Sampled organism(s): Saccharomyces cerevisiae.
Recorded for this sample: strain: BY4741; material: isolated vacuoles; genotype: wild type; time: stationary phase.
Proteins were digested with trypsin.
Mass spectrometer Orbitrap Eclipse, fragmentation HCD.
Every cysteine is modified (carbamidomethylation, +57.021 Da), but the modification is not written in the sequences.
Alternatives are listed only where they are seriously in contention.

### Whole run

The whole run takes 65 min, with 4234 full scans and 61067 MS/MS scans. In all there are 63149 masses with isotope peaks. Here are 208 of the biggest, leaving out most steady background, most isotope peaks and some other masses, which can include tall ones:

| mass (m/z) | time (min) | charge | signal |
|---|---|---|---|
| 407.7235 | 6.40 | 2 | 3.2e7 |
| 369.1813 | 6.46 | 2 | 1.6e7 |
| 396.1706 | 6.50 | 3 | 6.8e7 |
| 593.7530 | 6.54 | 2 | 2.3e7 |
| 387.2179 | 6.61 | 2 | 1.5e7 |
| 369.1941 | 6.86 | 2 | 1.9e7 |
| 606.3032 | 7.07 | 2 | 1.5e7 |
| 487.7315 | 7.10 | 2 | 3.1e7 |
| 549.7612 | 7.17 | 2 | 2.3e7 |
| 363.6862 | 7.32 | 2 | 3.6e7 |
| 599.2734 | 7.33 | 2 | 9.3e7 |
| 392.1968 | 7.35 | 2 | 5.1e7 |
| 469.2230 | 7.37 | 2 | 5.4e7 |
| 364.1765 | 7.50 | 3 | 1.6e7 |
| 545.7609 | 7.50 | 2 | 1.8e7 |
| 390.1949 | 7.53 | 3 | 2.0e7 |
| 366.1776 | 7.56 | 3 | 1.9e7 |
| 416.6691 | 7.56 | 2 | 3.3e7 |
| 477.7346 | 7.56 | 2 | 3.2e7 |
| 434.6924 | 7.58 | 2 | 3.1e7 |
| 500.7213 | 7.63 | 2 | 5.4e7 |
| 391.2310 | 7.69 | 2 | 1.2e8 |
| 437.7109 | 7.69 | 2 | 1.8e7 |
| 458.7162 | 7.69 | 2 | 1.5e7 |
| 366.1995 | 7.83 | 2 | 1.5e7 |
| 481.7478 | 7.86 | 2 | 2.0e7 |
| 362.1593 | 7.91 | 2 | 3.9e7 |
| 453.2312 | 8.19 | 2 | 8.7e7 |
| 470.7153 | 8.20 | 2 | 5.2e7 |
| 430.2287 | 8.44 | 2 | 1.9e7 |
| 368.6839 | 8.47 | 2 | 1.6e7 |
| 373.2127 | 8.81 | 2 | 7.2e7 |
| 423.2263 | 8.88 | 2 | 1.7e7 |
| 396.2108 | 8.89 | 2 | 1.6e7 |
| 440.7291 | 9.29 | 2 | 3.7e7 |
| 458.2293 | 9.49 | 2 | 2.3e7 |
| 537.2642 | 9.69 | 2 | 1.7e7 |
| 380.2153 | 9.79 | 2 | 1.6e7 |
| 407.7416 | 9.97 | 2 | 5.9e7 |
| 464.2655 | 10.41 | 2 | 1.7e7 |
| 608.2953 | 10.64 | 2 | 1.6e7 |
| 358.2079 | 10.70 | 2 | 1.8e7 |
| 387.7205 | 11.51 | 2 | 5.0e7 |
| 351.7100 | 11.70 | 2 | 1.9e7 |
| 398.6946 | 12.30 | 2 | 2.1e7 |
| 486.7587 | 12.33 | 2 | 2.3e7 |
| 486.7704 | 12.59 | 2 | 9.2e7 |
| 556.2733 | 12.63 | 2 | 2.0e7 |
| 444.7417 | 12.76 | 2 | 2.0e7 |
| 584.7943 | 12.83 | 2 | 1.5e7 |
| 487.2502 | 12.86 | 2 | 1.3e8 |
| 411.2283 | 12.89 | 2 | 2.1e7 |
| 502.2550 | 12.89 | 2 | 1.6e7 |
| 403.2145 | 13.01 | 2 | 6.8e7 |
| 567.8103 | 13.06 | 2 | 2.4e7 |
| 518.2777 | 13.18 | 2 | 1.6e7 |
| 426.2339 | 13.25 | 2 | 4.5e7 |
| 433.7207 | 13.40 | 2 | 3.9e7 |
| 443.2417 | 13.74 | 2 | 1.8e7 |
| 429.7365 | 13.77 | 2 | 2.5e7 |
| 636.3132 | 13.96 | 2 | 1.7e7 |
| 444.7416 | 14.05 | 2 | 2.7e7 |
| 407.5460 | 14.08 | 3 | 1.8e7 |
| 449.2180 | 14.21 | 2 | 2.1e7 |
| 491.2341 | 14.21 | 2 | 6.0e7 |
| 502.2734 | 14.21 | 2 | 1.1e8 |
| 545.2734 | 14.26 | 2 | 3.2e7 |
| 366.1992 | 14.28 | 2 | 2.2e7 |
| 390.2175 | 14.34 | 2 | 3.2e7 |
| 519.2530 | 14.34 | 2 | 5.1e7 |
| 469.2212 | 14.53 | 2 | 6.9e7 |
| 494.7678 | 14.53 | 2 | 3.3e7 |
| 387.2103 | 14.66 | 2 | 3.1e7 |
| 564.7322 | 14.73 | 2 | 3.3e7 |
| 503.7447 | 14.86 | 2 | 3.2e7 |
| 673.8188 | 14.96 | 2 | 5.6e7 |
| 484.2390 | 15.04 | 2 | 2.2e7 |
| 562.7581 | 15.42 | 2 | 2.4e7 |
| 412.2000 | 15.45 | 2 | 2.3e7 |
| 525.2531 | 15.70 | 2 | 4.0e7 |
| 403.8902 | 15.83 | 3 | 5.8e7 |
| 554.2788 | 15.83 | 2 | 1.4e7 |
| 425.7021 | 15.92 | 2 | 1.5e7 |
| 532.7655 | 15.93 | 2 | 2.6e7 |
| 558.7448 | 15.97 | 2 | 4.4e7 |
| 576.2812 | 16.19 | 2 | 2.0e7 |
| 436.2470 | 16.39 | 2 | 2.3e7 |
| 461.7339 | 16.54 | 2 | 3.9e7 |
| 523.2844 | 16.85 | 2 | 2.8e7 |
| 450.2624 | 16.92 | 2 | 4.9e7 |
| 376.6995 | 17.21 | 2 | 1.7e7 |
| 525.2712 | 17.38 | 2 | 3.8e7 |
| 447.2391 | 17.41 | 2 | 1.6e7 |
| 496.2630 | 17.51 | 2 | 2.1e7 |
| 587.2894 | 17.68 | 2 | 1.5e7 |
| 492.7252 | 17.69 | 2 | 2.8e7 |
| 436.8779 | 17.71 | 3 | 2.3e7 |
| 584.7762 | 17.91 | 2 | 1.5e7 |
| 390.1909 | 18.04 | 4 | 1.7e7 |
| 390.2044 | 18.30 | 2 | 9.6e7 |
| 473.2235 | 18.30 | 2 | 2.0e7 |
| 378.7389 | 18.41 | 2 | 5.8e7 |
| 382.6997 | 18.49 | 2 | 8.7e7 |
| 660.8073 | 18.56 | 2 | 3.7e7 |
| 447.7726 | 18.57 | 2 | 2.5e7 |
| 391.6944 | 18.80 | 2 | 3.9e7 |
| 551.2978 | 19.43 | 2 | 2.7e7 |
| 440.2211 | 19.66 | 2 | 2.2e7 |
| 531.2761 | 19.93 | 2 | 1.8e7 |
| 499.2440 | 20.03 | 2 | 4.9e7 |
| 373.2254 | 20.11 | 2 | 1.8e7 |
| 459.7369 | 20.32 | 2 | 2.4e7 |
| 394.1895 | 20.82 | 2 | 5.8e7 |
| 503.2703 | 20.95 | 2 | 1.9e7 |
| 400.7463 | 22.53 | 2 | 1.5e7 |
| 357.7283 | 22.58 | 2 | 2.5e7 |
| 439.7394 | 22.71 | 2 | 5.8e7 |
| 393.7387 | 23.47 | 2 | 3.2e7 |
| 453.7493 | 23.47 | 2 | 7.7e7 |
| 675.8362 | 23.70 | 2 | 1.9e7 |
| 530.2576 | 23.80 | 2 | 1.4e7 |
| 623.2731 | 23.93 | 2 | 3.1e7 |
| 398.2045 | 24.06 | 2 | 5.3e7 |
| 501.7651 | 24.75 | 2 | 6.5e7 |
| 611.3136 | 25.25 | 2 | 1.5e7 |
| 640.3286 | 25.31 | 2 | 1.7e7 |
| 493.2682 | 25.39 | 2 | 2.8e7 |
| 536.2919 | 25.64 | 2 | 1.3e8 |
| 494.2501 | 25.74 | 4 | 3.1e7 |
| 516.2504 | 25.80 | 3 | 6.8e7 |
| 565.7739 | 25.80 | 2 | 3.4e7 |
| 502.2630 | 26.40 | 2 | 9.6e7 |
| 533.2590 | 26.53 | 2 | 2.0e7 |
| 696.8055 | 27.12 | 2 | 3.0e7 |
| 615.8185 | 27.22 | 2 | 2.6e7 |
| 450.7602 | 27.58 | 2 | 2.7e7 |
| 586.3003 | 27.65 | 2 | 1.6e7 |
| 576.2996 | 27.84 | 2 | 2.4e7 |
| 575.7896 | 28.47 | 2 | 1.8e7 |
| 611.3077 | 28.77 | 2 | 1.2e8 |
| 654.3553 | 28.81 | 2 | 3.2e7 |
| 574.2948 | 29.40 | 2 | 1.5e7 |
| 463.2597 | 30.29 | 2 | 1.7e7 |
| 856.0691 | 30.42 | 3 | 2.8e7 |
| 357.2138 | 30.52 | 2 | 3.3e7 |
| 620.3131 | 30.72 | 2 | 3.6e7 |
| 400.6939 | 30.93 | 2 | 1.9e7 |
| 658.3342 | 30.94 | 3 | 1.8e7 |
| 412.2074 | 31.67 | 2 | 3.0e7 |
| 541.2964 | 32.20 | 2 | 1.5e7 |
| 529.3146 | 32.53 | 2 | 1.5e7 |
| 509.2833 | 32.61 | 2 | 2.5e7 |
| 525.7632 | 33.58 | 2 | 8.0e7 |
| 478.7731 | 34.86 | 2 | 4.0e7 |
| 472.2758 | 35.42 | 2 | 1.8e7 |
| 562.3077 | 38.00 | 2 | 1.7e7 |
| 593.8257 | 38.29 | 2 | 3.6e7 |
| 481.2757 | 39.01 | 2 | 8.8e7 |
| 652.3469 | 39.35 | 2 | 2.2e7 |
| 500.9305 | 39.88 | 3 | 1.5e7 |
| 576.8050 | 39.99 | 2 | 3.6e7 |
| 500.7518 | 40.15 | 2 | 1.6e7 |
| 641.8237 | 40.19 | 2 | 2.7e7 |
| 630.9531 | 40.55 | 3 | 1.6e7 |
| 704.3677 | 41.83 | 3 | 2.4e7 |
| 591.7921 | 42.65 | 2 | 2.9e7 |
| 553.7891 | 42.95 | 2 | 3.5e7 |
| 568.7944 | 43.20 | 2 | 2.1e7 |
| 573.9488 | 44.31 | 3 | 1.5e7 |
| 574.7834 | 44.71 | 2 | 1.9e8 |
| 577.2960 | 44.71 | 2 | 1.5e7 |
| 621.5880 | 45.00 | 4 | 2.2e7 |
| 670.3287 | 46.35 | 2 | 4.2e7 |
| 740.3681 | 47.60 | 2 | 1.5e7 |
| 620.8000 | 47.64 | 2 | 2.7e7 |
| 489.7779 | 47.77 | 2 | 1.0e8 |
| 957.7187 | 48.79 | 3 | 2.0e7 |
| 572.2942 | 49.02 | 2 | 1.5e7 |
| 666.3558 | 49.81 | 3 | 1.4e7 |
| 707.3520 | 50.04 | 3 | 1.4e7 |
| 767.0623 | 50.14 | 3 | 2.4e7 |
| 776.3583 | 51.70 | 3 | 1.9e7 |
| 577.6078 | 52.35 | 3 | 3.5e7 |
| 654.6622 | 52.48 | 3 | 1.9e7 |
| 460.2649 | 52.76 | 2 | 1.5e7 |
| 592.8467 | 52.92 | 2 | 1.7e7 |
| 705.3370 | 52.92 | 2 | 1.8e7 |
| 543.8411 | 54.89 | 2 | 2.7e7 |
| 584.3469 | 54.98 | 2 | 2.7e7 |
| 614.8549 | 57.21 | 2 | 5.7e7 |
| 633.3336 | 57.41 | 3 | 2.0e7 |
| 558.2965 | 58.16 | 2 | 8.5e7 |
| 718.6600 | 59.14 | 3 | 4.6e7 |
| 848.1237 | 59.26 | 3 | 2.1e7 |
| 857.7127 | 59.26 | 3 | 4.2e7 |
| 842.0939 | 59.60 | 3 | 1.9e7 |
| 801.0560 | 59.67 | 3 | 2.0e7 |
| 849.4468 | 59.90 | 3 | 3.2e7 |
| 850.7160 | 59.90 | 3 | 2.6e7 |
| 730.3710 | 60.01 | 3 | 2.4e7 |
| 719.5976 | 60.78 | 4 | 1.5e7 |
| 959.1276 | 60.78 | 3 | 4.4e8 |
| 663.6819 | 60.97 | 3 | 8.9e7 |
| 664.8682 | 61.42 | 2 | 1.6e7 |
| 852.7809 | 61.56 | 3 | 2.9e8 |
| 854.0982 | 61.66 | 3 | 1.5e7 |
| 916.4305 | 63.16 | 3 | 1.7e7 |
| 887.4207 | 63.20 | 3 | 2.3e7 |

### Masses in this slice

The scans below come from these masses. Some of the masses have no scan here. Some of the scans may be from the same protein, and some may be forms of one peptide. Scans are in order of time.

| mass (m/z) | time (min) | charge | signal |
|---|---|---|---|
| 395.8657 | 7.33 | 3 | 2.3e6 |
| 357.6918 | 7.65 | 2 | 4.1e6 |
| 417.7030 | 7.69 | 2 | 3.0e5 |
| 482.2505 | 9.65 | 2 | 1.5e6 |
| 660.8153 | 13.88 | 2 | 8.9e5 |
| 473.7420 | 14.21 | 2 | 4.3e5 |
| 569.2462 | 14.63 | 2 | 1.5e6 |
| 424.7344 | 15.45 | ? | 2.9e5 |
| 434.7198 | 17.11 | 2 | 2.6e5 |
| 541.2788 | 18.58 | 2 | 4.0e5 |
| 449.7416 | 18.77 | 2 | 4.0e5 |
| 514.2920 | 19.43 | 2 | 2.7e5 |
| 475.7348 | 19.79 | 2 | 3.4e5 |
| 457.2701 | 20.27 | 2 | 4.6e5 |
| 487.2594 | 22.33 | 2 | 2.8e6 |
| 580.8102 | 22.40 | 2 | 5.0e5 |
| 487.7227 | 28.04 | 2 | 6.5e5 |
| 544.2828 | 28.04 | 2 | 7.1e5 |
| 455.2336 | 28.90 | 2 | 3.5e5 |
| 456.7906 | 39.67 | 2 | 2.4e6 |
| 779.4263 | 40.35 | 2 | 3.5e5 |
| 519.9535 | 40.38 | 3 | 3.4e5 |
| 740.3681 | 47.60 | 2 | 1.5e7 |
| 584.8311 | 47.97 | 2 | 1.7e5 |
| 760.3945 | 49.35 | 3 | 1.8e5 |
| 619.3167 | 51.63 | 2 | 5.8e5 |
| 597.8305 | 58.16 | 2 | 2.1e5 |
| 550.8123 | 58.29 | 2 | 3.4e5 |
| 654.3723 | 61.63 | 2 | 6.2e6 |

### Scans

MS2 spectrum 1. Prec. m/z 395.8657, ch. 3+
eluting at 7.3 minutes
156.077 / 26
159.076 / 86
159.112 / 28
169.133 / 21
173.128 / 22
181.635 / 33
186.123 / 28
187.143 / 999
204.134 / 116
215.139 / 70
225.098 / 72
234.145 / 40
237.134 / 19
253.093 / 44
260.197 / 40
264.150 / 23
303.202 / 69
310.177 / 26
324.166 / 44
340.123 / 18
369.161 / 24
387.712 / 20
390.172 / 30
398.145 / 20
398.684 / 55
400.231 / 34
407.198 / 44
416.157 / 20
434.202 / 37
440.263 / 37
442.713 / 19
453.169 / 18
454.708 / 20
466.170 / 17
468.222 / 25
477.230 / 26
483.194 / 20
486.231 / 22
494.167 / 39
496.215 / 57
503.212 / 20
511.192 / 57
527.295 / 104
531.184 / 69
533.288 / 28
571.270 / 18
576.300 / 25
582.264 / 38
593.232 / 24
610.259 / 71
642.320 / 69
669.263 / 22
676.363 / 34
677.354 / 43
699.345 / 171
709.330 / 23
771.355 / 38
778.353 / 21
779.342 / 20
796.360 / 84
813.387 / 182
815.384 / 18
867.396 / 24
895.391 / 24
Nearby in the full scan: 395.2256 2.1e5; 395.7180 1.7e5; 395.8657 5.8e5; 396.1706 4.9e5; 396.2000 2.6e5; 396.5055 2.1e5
Peptide matches:
#1 TISANGDSHVGK | 99%
Peak labels:
* 204.134 = y2
* 303.202 = y3
* 440.263 = y4
* 527.295 = y5
* 264.150 = y5^2
* 642.320 = y6
* 699.345 = y7
* 813.387 = y8
* 407.198 = y8^2
* 442.713 = y9^2
* 486.231 = y10^2
* 215.139 = b2
* 186.123 = y2-H2O
* 796.360 = y8-NH3
* 398.684 = y8-NH3^2
* 867.396 = y9-NH3
* 434.202 = y9-NH3^2
* 477.230 = y10-H2O^2
* 187.143 = a2
* 159.076 = internal SA
* 225.098 = internal SH
* 237.134 = internal HV
* 324.166 = internal SHV
* 340.123 = internal DSH

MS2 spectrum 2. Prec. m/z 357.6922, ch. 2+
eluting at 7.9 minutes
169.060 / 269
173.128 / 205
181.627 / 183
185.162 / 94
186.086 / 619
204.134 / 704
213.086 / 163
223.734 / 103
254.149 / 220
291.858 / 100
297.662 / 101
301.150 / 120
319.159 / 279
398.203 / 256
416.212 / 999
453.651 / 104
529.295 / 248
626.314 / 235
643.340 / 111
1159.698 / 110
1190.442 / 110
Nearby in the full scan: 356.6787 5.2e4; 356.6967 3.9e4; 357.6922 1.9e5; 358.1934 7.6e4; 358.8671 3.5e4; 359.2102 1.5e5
Peptide matches:
#1 ANLPDGK | 99%
Peak labels:
* 204.134 = y2
* 319.159 = y3
* 416.212 = y4
* 529.295 = y5
* 643.340 = y6
* 186.086 = b2
* 301.150 = y3-H2O
* 398.203 = y4-H2O
* 626.314 = y6-NH3
* 169.060 = b2-NH3
* 213.086 = internal PD

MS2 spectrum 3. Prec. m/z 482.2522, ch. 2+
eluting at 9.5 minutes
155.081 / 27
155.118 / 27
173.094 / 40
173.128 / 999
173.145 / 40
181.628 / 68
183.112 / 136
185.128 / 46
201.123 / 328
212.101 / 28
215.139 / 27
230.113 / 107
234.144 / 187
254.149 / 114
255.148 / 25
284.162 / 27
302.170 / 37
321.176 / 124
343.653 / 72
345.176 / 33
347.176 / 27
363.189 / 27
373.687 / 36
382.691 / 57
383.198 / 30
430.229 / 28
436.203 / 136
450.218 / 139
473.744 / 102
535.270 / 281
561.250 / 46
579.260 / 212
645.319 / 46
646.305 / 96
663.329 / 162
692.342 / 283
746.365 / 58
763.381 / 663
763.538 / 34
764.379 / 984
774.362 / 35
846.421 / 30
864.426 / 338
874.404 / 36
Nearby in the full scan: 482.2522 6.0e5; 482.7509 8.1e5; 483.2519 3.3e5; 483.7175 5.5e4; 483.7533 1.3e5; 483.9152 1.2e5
Peptide matches:
#1 VTALESESK | 99%
Peak labels:
* 234.144 = y2
* 363.189 = y3
* 450.218 = y4
* 579.260 = y5
* 692.342 = y6
* 763.381 = y7
* 864.426 = y8
* 201.123 = b2
* 345.176 = y3-H2O
* 561.250 = y5-H2O
* 846.421 = y8-H2O
* 183.112 = b2-H2O
* 254.149 = b3-H2O
* 173.128 = a2
* 473.744 = p-NH3^2
* 185.128 = internal AL

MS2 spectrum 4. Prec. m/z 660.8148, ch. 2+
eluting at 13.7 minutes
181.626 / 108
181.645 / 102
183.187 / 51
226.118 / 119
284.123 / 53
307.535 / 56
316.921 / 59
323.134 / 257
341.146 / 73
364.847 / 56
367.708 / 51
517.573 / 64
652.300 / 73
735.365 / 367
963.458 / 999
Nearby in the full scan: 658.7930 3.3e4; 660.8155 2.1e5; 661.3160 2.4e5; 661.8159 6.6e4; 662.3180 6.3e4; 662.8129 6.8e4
Peptide matches:
#1 DNKPMPADAYAK | 60%
Peak labels:
* 735.365 = y7
* 963.458 = y9
* 341.146 = b3-NH3
* 652.300 = p-NH3^2
* 284.123 = internal PAD

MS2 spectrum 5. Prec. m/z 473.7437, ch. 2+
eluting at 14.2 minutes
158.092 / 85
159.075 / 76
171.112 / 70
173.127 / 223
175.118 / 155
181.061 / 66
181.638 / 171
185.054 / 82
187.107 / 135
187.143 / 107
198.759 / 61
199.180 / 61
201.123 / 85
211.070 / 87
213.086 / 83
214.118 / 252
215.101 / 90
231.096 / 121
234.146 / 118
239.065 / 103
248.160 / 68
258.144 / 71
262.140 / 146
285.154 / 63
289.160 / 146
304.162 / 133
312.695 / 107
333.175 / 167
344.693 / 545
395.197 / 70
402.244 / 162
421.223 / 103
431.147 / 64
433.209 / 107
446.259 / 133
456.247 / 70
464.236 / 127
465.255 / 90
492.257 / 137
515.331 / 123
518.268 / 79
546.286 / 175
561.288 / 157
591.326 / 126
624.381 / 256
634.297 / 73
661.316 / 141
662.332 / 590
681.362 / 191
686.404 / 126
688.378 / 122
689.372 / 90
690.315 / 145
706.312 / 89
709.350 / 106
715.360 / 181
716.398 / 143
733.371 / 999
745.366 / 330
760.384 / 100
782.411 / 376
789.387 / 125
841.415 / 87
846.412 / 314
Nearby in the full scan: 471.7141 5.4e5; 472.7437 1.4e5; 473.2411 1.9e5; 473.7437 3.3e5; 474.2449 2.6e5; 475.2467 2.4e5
Peptide matches:
#1 GGVATDIADK | 99%
Peak labels:
* 262.140 = y2
* 333.175 = y3
* 446.259 = y4
* 561.288 = y5
* 662.332 = y6
* 733.371 = y7
* 214.118 = b3
* 285.154 = b4
* 715.360 = y7-H2O

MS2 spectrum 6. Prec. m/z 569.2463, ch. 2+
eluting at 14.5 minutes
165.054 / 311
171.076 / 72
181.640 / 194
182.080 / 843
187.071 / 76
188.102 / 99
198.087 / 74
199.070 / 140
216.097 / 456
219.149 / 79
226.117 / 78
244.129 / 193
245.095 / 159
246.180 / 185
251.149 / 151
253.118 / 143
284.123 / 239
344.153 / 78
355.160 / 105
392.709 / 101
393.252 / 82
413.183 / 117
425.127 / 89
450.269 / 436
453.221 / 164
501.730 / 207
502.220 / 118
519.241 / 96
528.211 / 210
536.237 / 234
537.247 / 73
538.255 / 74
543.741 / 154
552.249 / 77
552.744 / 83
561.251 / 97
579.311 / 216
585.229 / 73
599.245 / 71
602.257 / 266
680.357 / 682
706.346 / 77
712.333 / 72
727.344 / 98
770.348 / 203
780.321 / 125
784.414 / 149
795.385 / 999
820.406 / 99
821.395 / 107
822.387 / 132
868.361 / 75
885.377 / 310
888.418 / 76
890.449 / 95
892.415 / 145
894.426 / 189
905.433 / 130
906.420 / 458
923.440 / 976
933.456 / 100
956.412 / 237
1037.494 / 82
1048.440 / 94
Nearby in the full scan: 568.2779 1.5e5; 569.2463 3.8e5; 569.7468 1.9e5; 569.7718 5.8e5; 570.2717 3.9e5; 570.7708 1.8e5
Peptide matches:
#1 DNKPM(+15.99)PADAY | 99%
Peak labels:
* 182.080 = y1
* 253.118 = y2
* 536.237 = y5
* 780.321 = y7
* 602.257 = b5
* 770.348 = b7
* 885.377 = b8
* 956.412 = b9
* 585.229 = b5-NH3
* 706.346 = b7-CH4SO
* 892.415 = b9-CH4SO
* 537.247 = p-CH4SO^2
* 284.123 = internal PAD
* 355.160 = internal PADA
* 413.183 = internal PM(+15.99)PA
* 528.211 = internal PM(+15.99)PAD
* 599.245 = internal PM(+15.99)PADA

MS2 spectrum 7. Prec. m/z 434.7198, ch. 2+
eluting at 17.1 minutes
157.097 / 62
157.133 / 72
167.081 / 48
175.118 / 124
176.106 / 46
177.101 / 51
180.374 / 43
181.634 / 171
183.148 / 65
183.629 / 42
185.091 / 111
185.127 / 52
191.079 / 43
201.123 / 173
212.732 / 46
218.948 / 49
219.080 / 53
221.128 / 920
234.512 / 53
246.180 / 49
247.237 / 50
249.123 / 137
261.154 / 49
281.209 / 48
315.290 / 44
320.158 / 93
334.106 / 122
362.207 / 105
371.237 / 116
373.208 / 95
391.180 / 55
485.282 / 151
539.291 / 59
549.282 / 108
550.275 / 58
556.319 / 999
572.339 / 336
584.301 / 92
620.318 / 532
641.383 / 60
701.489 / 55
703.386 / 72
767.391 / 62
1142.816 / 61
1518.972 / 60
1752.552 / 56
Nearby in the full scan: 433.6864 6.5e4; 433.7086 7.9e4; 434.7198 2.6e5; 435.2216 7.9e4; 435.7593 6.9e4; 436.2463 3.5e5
Peptide matches:
#1 TFANIM(+15.99)R | 95%
Peak labels:
* 175.118 = y1
* 549.282 = y4
* 620.318 = y5
* 767.391 = y6
* 249.123 = b2
* 320.158 = b3
* 371.237 = y3-CH4SO
* 485.282 = y4-CH4SO
* 556.319 = y5-CH4SO
* 703.386 = y6-CH4SO
* 221.128 = a2

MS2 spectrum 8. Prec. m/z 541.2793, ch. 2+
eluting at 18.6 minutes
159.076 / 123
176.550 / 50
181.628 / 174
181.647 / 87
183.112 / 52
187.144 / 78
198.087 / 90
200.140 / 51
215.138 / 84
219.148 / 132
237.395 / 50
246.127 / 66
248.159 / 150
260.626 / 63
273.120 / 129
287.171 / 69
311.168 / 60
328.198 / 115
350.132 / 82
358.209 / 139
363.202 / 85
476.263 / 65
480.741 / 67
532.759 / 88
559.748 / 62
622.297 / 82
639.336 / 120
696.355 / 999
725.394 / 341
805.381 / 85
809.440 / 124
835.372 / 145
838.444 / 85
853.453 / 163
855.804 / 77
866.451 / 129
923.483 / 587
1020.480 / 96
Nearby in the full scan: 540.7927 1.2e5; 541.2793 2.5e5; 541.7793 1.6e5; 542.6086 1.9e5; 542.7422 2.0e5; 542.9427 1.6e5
Peptide matches:
#1 ASGGIGYEVTK | 99%
Peak labels:
* 248.159 = y2
* 476.263 = y4
* 639.336 = y5
* 696.355 = y6
* 809.440 = y7
* 866.451 = y8
* 923.483 = y9
* 159.076 = b2
* 273.120 = b4
* 622.297 = y5-NH3
* 311.168 = y5-H2O^2
* 198.087 = b3-H2O
* 532.759 = p-NH3^2
* 350.132 = internal GYE

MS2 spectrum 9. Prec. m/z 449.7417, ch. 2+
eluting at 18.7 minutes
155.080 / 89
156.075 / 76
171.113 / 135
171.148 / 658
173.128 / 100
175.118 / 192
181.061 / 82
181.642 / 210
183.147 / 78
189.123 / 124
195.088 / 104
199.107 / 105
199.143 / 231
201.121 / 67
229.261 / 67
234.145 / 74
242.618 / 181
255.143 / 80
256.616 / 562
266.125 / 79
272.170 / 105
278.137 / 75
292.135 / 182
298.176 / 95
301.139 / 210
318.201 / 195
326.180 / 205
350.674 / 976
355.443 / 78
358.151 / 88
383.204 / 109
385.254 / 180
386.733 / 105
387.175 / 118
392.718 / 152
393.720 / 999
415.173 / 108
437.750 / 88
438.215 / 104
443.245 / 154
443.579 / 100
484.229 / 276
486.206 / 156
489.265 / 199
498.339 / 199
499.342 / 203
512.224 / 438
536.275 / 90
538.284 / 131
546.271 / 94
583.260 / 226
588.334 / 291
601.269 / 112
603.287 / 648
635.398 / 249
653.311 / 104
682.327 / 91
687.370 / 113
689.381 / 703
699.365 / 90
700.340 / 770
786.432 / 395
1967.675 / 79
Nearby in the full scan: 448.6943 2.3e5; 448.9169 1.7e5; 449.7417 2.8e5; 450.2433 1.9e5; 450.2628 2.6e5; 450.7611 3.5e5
Peptide matches:
#1 VVPGYGHAV | 99%
Peak labels:
* 189.123 = y2
* 326.180 = y3
* 383.204 = y4
* 546.271 = y5
* 603.287 = y6
* 700.340 = y7
* 350.674 = y7^2
* 199.143 = b2
* 171.113 = y2-H2O
* 171.148 = a2
* 266.125 = internal GHA
* 358.151 = internal YGH
* 415.173 = internal GYGH
* 512.224 = internal PGYGH
* 583.260 = internal PGYGHA

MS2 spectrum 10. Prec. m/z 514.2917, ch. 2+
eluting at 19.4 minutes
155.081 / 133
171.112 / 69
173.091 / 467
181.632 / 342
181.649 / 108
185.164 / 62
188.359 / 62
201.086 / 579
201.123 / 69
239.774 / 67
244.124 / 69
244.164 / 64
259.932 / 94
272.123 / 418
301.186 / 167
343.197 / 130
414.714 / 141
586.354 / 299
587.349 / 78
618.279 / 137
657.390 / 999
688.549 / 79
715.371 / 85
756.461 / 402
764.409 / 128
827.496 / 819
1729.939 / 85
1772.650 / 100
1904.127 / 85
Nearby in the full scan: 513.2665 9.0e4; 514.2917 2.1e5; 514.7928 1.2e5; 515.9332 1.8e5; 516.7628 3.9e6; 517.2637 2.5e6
Peptide matches:
#1 AEAVAATLGPK | 99%
Peak labels:
* 244.164 = y2
* 301.186 = y3
* 586.354 = y6
* 657.390 = y7
* 756.461 = y8
* 827.496 = y9
* 201.086 = b2
* 272.123 = b3
* 173.091 = a2
* 155.081 = internal GP
* 171.112 = internal AV
* 343.197 = internal VAAT

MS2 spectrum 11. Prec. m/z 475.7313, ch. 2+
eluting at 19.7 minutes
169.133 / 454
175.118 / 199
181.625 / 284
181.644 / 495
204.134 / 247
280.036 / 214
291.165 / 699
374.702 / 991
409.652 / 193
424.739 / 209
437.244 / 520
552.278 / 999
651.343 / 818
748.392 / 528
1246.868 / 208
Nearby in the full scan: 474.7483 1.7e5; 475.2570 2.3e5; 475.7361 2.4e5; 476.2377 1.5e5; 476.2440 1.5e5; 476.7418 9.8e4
Peptide matches:
#1 SDPVDVYR | 99%
Peak labels:
* 175.118 = y1
* 437.244 = y3
* 552.278 = y4
* 651.343 = y5
* 748.392 = y6
* 374.702 = y6^2

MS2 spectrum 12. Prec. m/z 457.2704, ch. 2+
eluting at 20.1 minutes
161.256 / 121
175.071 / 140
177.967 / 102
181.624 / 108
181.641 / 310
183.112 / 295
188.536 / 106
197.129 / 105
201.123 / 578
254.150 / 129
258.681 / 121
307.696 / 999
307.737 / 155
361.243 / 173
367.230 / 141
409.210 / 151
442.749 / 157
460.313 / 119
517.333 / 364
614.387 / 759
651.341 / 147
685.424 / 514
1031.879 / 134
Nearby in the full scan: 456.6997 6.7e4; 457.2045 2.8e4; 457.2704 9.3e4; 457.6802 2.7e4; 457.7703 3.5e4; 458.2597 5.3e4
Peptide matches:
#1 EVAPGVLTK | 99%
Peak labels:
* 361.243 = y3
* 460.313 = y4
* 517.333 = y5
* 614.387 = y6
* 307.696 = y6^2
* 685.424 = y7
* 201.123 = a2
* 254.150 = internal PGV
* 367.230 = internal PGVL

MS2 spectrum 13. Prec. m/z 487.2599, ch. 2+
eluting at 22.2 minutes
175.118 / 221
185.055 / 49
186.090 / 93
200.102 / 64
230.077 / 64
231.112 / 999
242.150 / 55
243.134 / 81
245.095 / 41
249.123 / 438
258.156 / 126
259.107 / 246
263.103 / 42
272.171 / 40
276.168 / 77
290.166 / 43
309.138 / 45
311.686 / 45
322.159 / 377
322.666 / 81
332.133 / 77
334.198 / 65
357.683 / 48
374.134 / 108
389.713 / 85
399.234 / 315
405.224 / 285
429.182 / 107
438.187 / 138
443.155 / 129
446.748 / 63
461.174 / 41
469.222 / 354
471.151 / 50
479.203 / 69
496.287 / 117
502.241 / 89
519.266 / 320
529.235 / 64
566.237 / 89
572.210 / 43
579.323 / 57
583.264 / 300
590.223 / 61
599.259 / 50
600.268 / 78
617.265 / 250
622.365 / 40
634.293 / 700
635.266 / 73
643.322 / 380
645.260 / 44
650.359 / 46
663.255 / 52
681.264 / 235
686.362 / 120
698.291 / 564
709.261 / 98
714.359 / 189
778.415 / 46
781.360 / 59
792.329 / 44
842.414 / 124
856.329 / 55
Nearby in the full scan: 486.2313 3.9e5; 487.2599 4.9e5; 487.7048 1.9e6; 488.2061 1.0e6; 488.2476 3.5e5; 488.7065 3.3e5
Peptide matches:
#1 RLEPM(+15.99)AQL | 98%
Peak labels:
* 399.234 = b3
* 496.287 = b4
* 643.322 = b5
* 714.359 = b6
* 357.683 = b6^2
* 842.414 = b7
* 242.150 = y2-H2O
* 243.134 = y2-NH3
* 579.323 = b5-CH4SO
* 650.359 = b6-CH4SO
* 778.415 = b7-CH4SO
* 686.362 = a6

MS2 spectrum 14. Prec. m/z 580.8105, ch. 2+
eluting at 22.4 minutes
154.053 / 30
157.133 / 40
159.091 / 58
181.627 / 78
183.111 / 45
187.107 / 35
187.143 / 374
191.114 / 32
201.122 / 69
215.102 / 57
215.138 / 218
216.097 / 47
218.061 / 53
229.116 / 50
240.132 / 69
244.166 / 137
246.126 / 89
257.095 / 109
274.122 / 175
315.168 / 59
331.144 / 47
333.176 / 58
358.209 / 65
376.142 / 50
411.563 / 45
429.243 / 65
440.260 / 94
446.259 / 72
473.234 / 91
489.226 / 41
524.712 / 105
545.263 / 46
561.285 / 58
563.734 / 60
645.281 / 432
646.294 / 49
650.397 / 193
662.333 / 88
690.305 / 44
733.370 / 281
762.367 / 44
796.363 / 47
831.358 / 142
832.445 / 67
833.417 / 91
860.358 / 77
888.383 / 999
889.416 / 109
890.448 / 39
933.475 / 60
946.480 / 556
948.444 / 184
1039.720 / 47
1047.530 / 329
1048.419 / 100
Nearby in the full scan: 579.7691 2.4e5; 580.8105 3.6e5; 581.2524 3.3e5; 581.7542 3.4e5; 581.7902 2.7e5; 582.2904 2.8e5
Compared with scan 5, the neutral mass is about 214.13 Da heavier. Shared peaks include that scan's y3, y4, y5, y6 and y7.
Peptide matches:
#1 ITGGVATDIADK | 99%
Peak labels:
* 333.176 = y3
* 446.259 = y4
* 561.285 = y5
* 662.333 = y6
* 733.370 = y7
* 832.445 = y8
* 946.480 = y10
* 1047.530 = y11
* 215.138 = b2
* 315.168 = y3-H2O
* 187.143 = a2
* 244.166 = a3
* 216.097 = internal TGG

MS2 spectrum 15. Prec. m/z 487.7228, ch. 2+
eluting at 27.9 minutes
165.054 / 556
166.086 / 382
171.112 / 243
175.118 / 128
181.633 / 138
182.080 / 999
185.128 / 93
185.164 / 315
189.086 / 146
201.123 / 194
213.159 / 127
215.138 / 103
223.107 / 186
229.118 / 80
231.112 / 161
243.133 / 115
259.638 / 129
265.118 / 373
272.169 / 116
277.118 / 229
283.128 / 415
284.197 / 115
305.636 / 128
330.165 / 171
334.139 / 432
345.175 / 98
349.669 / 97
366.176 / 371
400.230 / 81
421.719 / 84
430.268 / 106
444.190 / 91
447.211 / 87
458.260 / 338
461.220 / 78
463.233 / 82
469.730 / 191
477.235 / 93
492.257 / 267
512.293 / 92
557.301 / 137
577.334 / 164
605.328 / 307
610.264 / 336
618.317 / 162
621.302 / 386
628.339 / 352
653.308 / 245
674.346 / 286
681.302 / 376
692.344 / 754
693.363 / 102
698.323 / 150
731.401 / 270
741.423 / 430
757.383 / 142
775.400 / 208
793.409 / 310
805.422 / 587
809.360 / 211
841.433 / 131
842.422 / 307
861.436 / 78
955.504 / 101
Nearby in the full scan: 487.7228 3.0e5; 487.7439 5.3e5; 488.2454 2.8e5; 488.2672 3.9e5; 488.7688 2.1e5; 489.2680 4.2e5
Peptide matches:
#1 DLHPM(+15.99)AQF | 99%
Peak labels:
* 166.086 = y1
* 229.118 = b2
* 366.176 = b3
* 463.233 = b4
* 610.264 = b5
* 305.636 = b5^2
* 681.302 = b6
* 809.360 = b7
* 277.118 = y2-NH3
* 201.123 = a2
* 653.308 = a6

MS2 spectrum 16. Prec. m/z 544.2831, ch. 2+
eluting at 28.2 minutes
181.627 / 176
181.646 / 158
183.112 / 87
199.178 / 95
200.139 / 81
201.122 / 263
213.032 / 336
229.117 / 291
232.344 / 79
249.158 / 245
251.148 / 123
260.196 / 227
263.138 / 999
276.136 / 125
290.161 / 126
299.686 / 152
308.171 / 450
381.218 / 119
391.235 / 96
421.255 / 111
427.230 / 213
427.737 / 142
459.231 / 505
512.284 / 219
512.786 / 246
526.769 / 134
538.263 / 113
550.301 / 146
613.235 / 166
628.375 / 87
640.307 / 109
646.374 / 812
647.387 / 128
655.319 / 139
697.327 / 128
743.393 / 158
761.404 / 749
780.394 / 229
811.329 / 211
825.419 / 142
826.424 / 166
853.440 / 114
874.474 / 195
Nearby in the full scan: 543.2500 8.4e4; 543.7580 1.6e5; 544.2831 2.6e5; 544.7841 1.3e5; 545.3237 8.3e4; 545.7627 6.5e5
Peptide matches:
#1 GLHLEM(+15.99)KPF | 99%
Peak labels:
* 263.138 = y2
* 391.235 = y3
* 538.263 = y4
* 780.394 = y6
* 459.231 = y7^2
* 308.171 = b3
* 421.255 = b4
* 550.301 = b5
* 697.327 = b6
* 825.419 = b7
* 427.230 = y7-CH4SO^2
* 290.161 = b3-H2O
* 512.284 = p-CH4SO^2
* 512.786 = p-CH4SO^2 isotope

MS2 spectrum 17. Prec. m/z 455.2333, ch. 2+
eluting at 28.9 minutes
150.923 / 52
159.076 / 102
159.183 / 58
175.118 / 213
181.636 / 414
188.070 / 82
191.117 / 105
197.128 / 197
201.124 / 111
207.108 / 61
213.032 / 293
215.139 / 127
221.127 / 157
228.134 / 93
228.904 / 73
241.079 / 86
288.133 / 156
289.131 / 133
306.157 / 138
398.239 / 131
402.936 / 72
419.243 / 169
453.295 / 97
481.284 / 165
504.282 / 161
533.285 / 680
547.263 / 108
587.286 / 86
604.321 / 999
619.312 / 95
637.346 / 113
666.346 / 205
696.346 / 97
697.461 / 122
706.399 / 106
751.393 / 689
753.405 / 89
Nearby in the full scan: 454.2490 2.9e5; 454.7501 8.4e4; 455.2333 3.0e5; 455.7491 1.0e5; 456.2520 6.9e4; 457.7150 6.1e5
Peptide matches:
#1 GTFANIMR | 99%
Peak labels:
* 175.118 = y1
* 306.157 = y2
* 419.243 = y3
* 533.285 = y4
* 751.393 = y6
* 159.076 = b2
* 289.131 = y2-NH3
* 288.133 = b3-H2O
* 587.286 = b6-NH3
* 228.134 = internal NI

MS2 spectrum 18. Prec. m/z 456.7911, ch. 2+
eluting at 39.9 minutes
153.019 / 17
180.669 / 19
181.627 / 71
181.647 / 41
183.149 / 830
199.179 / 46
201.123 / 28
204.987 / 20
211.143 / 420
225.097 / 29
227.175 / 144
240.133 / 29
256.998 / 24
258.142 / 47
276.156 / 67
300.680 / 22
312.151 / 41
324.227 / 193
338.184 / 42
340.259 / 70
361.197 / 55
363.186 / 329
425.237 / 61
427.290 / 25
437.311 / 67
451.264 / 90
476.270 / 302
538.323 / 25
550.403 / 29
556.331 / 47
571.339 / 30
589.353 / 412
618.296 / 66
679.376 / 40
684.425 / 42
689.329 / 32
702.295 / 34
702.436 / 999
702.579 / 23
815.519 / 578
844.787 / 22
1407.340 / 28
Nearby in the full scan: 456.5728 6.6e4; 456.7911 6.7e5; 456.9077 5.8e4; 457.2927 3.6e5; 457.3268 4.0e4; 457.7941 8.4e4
Peptide matches:
#1 PLLLLSEK | 99%
Peak labels:
* 276.156 = y2
* 363.186 = y3
* 476.270 = y4
* 589.353 = y5
* 702.436 = y6
* 815.519 = y7
* 211.143 = b2
* 324.227 = b3
* 437.311 = b4
* 258.142 = y2-H2O
* 571.339 = y5-H2O
* 684.425 = y6-H2O
* 183.149 = a2
* 199.179 = internal LL-CO
* 201.123 = internal LS
* 227.175 = internal LL
* 340.259 = internal LLL
* 427.290 = internal LLLS

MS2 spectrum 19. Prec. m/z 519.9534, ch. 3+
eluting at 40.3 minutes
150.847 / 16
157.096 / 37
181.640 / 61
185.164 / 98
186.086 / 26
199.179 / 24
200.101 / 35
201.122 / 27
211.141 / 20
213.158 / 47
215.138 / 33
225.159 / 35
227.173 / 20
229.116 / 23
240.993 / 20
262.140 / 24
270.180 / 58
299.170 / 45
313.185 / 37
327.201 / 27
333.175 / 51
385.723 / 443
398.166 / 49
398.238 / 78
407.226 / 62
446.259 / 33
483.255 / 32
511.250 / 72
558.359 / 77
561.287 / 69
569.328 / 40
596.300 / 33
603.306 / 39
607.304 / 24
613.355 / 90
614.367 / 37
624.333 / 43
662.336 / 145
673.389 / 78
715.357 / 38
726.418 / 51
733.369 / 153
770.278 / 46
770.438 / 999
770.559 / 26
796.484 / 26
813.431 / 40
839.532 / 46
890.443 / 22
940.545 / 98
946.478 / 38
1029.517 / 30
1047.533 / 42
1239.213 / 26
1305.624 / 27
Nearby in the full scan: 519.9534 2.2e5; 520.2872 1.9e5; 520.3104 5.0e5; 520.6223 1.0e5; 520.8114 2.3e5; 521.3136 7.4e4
Compared with scan 14, this peptide measures about 397.23 Da heavier. Recurring here: that scan's y3, y4, y5, y6, y7, y10 and y11.
Peptide matches:
#1 VINAITGGVATDIADK | 99%
Peak labels:
* 262.140 = y2
* 333.175 = y3
* 446.259 = y4
* 561.287 = y5
* 662.336 = y6
* 733.369 = y7
* 946.478 = y10
* 1047.533 = y11
* 213.158 = b2
* 327.201 = b3
* 398.238 = b4
* 726.418 = b8
* 715.357 = y7-H2O
* 1029.517 = y11-H2O
* 185.164 = a2
* 299.170 = internal INA

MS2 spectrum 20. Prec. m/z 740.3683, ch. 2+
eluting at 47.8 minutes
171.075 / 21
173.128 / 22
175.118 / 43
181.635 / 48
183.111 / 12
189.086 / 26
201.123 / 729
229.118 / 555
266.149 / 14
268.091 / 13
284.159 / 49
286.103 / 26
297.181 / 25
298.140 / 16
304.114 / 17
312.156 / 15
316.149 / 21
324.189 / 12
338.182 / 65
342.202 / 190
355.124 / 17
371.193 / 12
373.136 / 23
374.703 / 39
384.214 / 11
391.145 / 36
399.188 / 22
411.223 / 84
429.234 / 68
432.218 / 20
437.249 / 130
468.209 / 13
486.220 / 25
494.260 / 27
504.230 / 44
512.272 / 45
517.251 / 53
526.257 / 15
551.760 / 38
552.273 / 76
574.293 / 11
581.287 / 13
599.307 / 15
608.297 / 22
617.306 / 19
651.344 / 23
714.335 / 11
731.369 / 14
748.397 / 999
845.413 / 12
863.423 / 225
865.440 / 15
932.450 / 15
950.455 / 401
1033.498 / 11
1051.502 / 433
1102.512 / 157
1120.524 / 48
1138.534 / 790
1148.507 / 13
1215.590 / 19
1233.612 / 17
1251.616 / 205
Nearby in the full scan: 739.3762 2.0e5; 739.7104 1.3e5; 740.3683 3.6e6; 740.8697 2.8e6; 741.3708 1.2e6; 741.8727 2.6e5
Relative to scan 11, the neutral mass is about 529.27 Da heavier. The peaks in common include that scan's y1, y3, y4, y5, y6 and y6^2.
Peptide matches:
#1 DILSTSDPVDVYR | 99%
Peak labels:
* 175.118 = y1
* 338.182 = y2
* 437.249 = y3
* 552.273 = y4
* 651.344 = y5
* 748.397 = y6
* 374.703 = y6^2
* 863.423 = y7
* 432.218 = y7^2
* 950.455 = y8
* 1051.502 = y9
* 526.257 = y9^2
* 1138.534 = y10
* 1251.616 = y11
* 229.118 = b2
* 342.202 = b3
* 429.234 = b4
* 845.413 = y7-H2O
* 932.450 = y8-H2O
* 1033.498 = y9-H2O
* 517.251 = y9-H2O^2
* 1120.524 = y10-H2O
* 1233.612 = y11-H2O
* 324.189 = b3-H2O
* 411.223 = b4-H2O
* 512.272 = b5-H2O
* 599.307 = b6-H2O
* 714.335 = b7-H2O
* 201.123 = a2
* 731.369 = p-H2O^2
* 171.075 = internal ST-H2O
* 189.086 = internal ST
* 286.103 = internal TSD-H2O
* 304.114 = internal TSD
* 312.156 = internal DPV
* 391.145 = internal STSD
* 399.188 = internal SDPV

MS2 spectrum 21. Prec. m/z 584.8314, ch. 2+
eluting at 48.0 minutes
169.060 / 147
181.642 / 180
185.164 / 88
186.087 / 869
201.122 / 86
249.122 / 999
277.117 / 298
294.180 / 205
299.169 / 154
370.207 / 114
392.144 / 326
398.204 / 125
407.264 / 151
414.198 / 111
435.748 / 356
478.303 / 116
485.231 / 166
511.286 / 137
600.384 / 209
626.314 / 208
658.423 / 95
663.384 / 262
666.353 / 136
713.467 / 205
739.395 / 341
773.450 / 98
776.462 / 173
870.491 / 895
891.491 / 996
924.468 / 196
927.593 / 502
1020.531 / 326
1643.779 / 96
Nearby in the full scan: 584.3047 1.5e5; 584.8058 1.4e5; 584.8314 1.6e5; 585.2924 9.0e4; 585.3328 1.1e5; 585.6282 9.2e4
Against scan 2, the neutral mass is about 454.28 Da heavier. The peaks in common include scan 2's b2. Shifted by that mass: scan 2's y2 to 658.423 (y6 here), y3 to 773.450 (y7 here), y4 to 870.491 (y8 here).
Peptide matches:
#1 ANLPDGKLDLL | 99%
Peak labels:
* 658.423 = y6
* 773.450 = y7
* 870.491 = y8
* 435.748 = y8^2
* 186.087 = b2
* 299.169 = b3
* 924.468 = b9
* 169.060 = b2-NH3
* 1020.531 = b10-NH3
* 398.204 = internal PDGK
* 511.286 = internal PDGKL
* 626.314 = internal PDGKLD

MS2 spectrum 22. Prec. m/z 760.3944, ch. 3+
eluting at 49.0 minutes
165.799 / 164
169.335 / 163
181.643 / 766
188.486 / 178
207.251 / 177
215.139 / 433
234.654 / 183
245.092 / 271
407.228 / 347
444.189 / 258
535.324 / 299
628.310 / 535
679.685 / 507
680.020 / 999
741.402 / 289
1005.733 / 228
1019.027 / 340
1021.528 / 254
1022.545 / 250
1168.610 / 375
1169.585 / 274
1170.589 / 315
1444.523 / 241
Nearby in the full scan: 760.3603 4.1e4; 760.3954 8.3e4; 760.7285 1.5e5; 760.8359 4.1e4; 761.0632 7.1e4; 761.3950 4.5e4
Peptide matches:
#1 LEPM(+15.99)AQLAIQFGNDSIKPYK | 90%
Peak labels:
* 407.228 = y3
* 535.324 = y4
* 1021.528 = y9
* 1019.027 = y18^2
* 679.685 = y18^3
* 215.139 = a2
* 444.189 = internal PM(+15.99)AQ
* 628.310 = internal PM(+15.99)AQLA
* 680.020 = y18^3 isotope

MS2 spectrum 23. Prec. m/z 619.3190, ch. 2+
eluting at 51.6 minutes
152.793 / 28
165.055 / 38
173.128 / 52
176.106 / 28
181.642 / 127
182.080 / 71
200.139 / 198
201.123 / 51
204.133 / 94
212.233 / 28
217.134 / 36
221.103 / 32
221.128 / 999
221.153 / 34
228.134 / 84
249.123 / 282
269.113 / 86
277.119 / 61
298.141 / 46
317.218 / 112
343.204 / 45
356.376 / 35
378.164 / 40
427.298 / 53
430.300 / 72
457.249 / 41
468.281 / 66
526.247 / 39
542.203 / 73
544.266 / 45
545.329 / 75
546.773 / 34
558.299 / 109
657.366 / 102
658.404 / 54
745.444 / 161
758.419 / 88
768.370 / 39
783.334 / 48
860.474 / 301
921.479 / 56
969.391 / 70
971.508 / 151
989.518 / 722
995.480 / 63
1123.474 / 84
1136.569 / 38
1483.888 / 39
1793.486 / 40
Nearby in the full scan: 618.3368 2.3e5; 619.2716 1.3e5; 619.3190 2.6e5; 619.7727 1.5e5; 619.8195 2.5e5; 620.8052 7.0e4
Peptide matches:
#1 TFEDSLDLLGK | 99%
Peak labels:
* 204.133 = y2
* 317.218 = y3
* 430.300 = y4
* 545.329 = y5
* 658.404 = y6
* 745.444 = y7
* 860.474 = y8
* 989.518 = y9
* 1136.569 = y10
* 249.123 = b2
* 378.164 = b3
* 971.508 = y9-H2O
* 221.128 = a2
* 173.128 = internal SL-CO
* 201.123 = internal SL
* 277.119 = internal FE

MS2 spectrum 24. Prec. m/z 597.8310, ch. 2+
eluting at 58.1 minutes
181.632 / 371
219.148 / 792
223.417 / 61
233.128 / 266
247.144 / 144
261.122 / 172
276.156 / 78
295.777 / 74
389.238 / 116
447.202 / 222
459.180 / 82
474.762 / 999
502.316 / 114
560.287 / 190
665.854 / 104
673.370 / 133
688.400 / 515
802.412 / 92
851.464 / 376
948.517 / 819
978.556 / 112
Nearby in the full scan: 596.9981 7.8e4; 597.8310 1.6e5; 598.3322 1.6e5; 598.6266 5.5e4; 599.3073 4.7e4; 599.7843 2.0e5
Peptide matches:
#1 FVPYWLLEK | 99%
Peak labels:
* 276.156 = y2
* 389.238 = y3
* 688.400 = y5
* 851.464 = y6
* 948.517 = y7
* 474.762 = y7^2
* 247.144 = b2
* 219.148 = a2
* 233.128 = internal PY-CO
* 261.122 = internal PY
* 447.202 = internal PYW
* 560.287 = internal PYWL
* 673.370 = internal PYWLL
* 802.412 = internal PYWLLE

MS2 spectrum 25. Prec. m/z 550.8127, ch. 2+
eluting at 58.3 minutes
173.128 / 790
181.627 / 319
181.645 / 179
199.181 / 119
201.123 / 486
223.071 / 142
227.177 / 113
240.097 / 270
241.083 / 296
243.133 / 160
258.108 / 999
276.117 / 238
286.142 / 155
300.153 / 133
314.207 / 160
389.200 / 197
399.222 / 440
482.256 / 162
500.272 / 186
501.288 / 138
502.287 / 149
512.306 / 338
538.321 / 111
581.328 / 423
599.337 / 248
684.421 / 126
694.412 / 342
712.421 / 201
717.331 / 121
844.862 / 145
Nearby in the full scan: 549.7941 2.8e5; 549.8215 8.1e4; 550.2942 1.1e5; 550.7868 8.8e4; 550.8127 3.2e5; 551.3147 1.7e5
Peptide matches:
#1 TVIGEVLLEQ | 99%
Peak labels:
* 276.117 = y2
* 389.200 = y3
* 502.287 = y4
* 201.123 = b2
* 314.207 = b3
* 500.272 = b5
* 599.337 = b6
* 712.421 = b7
* 258.108 = y2-H2O
* 482.256 = b5-H2O
* 581.328 = b6-H2O
* 694.412 = b7-H2O
* 173.128 = a2
* 243.133 = internal LE
* 300.153 = internal IGE
* 399.222 = internal VIGE

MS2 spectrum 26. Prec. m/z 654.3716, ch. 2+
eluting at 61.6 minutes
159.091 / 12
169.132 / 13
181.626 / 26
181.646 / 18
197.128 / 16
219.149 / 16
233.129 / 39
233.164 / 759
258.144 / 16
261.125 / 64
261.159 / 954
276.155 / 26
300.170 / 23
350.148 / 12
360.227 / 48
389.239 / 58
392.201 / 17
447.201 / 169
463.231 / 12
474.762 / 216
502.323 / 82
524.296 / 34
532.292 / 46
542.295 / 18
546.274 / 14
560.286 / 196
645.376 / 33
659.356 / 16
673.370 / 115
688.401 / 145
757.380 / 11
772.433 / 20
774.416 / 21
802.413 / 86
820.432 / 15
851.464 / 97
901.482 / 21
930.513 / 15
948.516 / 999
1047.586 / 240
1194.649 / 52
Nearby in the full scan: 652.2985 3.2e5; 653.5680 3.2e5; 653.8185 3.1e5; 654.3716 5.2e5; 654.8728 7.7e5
Compared with scan 24, this peptide measures about 113.08 Da heavier. Recurring here: scan 24's y2, y3, y5, y6, y7 and y7^2. Shifted by that mass: scan 24's b2 to 360.227 (b3 here).
Peptide matches:
#1 IFVPYWLLEK | 99%
Peak labels:
* 276.155 = y2
* 389.239 = y3
* 502.323 = y4
* 688.401 = y5
* 851.464 = y6
* 948.516 = y7
* 474.762 = y7^2
* 1047.586 = y8
* 524.296 = y8^2
* 1194.649 = y9
* 261.159 = b2
* 360.227 = b3
* 258.144 = y2-H2O
* 930.513 = y7-H2O
* 233.164 = a2
* 169.132 = internal VP-CO
* 197.128 = internal VP
* 233.129 = internal PY-CO
* 261.125 = internal PY
* 300.170 = internal WL
* 350.148 = internal YW
* 447.201 = internal PYW
* 463.231 = internal YWL
* 542.295 = internal WLLE
* 546.274 = internal VPYW
* 560.286 = internal PYWL
* 673.370 = internal PYWLL
* 802.413 = internal PYWLLE
* 159.091 = imm(W)

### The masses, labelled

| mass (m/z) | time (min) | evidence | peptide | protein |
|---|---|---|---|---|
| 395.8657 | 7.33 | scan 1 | TISANGDSHVGK | HSP60 |
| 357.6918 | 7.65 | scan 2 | ANLPDGK | AYR1 |
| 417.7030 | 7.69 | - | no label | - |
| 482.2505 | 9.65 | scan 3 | VTALESESK | CIT1 (or a close relative) |
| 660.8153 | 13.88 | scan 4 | DNKPMPADAYAK (uncertain) | AYR1, if the peptide is right |
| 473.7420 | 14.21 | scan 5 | GGVATDIADK | AYR1 |
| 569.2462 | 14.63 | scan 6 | DNKPM(+15.99)PADAY | AYR1 |
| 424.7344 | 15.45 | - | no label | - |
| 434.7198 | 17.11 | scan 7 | TFANIM(+15.99)R | AYR1 |
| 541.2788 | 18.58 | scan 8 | ASGGIGYEVTK | AYR1 |
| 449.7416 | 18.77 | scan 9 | VVPGYGHAV | CIT1 |
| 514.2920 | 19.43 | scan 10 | AEAVAATLGPK | HSP60 |
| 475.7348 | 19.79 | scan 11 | SDPVDVYR | AYR1 |
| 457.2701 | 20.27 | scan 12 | EVAPGVLTK | CIT1 |
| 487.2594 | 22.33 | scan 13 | RLEPM(+15.99)AQL | AYR1 |
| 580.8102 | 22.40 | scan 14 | ITGGVATDIADK | AYR1 |
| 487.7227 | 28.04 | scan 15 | DLHPM(+15.99)AQF | CIT1 (or a close relative) |
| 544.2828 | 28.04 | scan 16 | GLHLEM(+15.99)KPF | AYR1 |
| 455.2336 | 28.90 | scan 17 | GTFANIMR | AYR1 |
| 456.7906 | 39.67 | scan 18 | PLLLLSEK | HSP60 |
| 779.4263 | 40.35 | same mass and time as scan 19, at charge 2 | VINAITGGVATDIADK | AYR1 |
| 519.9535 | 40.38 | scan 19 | VINAITGGVATDIADK | AYR1 |
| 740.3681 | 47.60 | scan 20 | DILSTSDPVDVYR | AYR1 |
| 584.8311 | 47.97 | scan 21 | ANLPDGKLDLL | AYR1 |
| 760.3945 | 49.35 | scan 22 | LEPM(+15.99)AQLAIQFGNDSIKPYK | AYR1 |
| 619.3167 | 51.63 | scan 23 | TFEDSLDLLGK | CIT1 (or a close relative) |
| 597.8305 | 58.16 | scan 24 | FVPYWLLEK | AYR1 |
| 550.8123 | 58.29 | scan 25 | TVIGEVLLEQ | CIT1 |
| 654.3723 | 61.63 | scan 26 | IFVPYWLLEK | AYR1 |

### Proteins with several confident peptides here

- Scans 1, 10 and 18: 3 peptides of Heat shock protein 60, mitochondrial (HSP60, P19882). These scans cover residues 45-55, 170-181 and 239-246 of its 572 residues.
- Scans 2, 5, 6, 7, 8, 11, 13, 14, 16, 17, 19, 20, 21, 22, 24 and 26: 16 peptides of NADPH-dependent 1-acyldihydroxyacetone phosphate reductase (AYR1, P40471). These scans cover residues 17-27, 42-62, 80-90, 170-178, 182-197, 224-233, 240-260 and 264-273 of its 297 residues. Scan 4 may belong here too.
- Scans 3, 9, 12, 15, 23 and 25: 6 peptides of Citrate synthase, mitochondrial (CIT1, P00890). These scans cover residues 70-79, 173-180, 184-192, 210-220, 352-360 and 393-401 of its 479 residues. 3 of the peptides could also come from a close relative.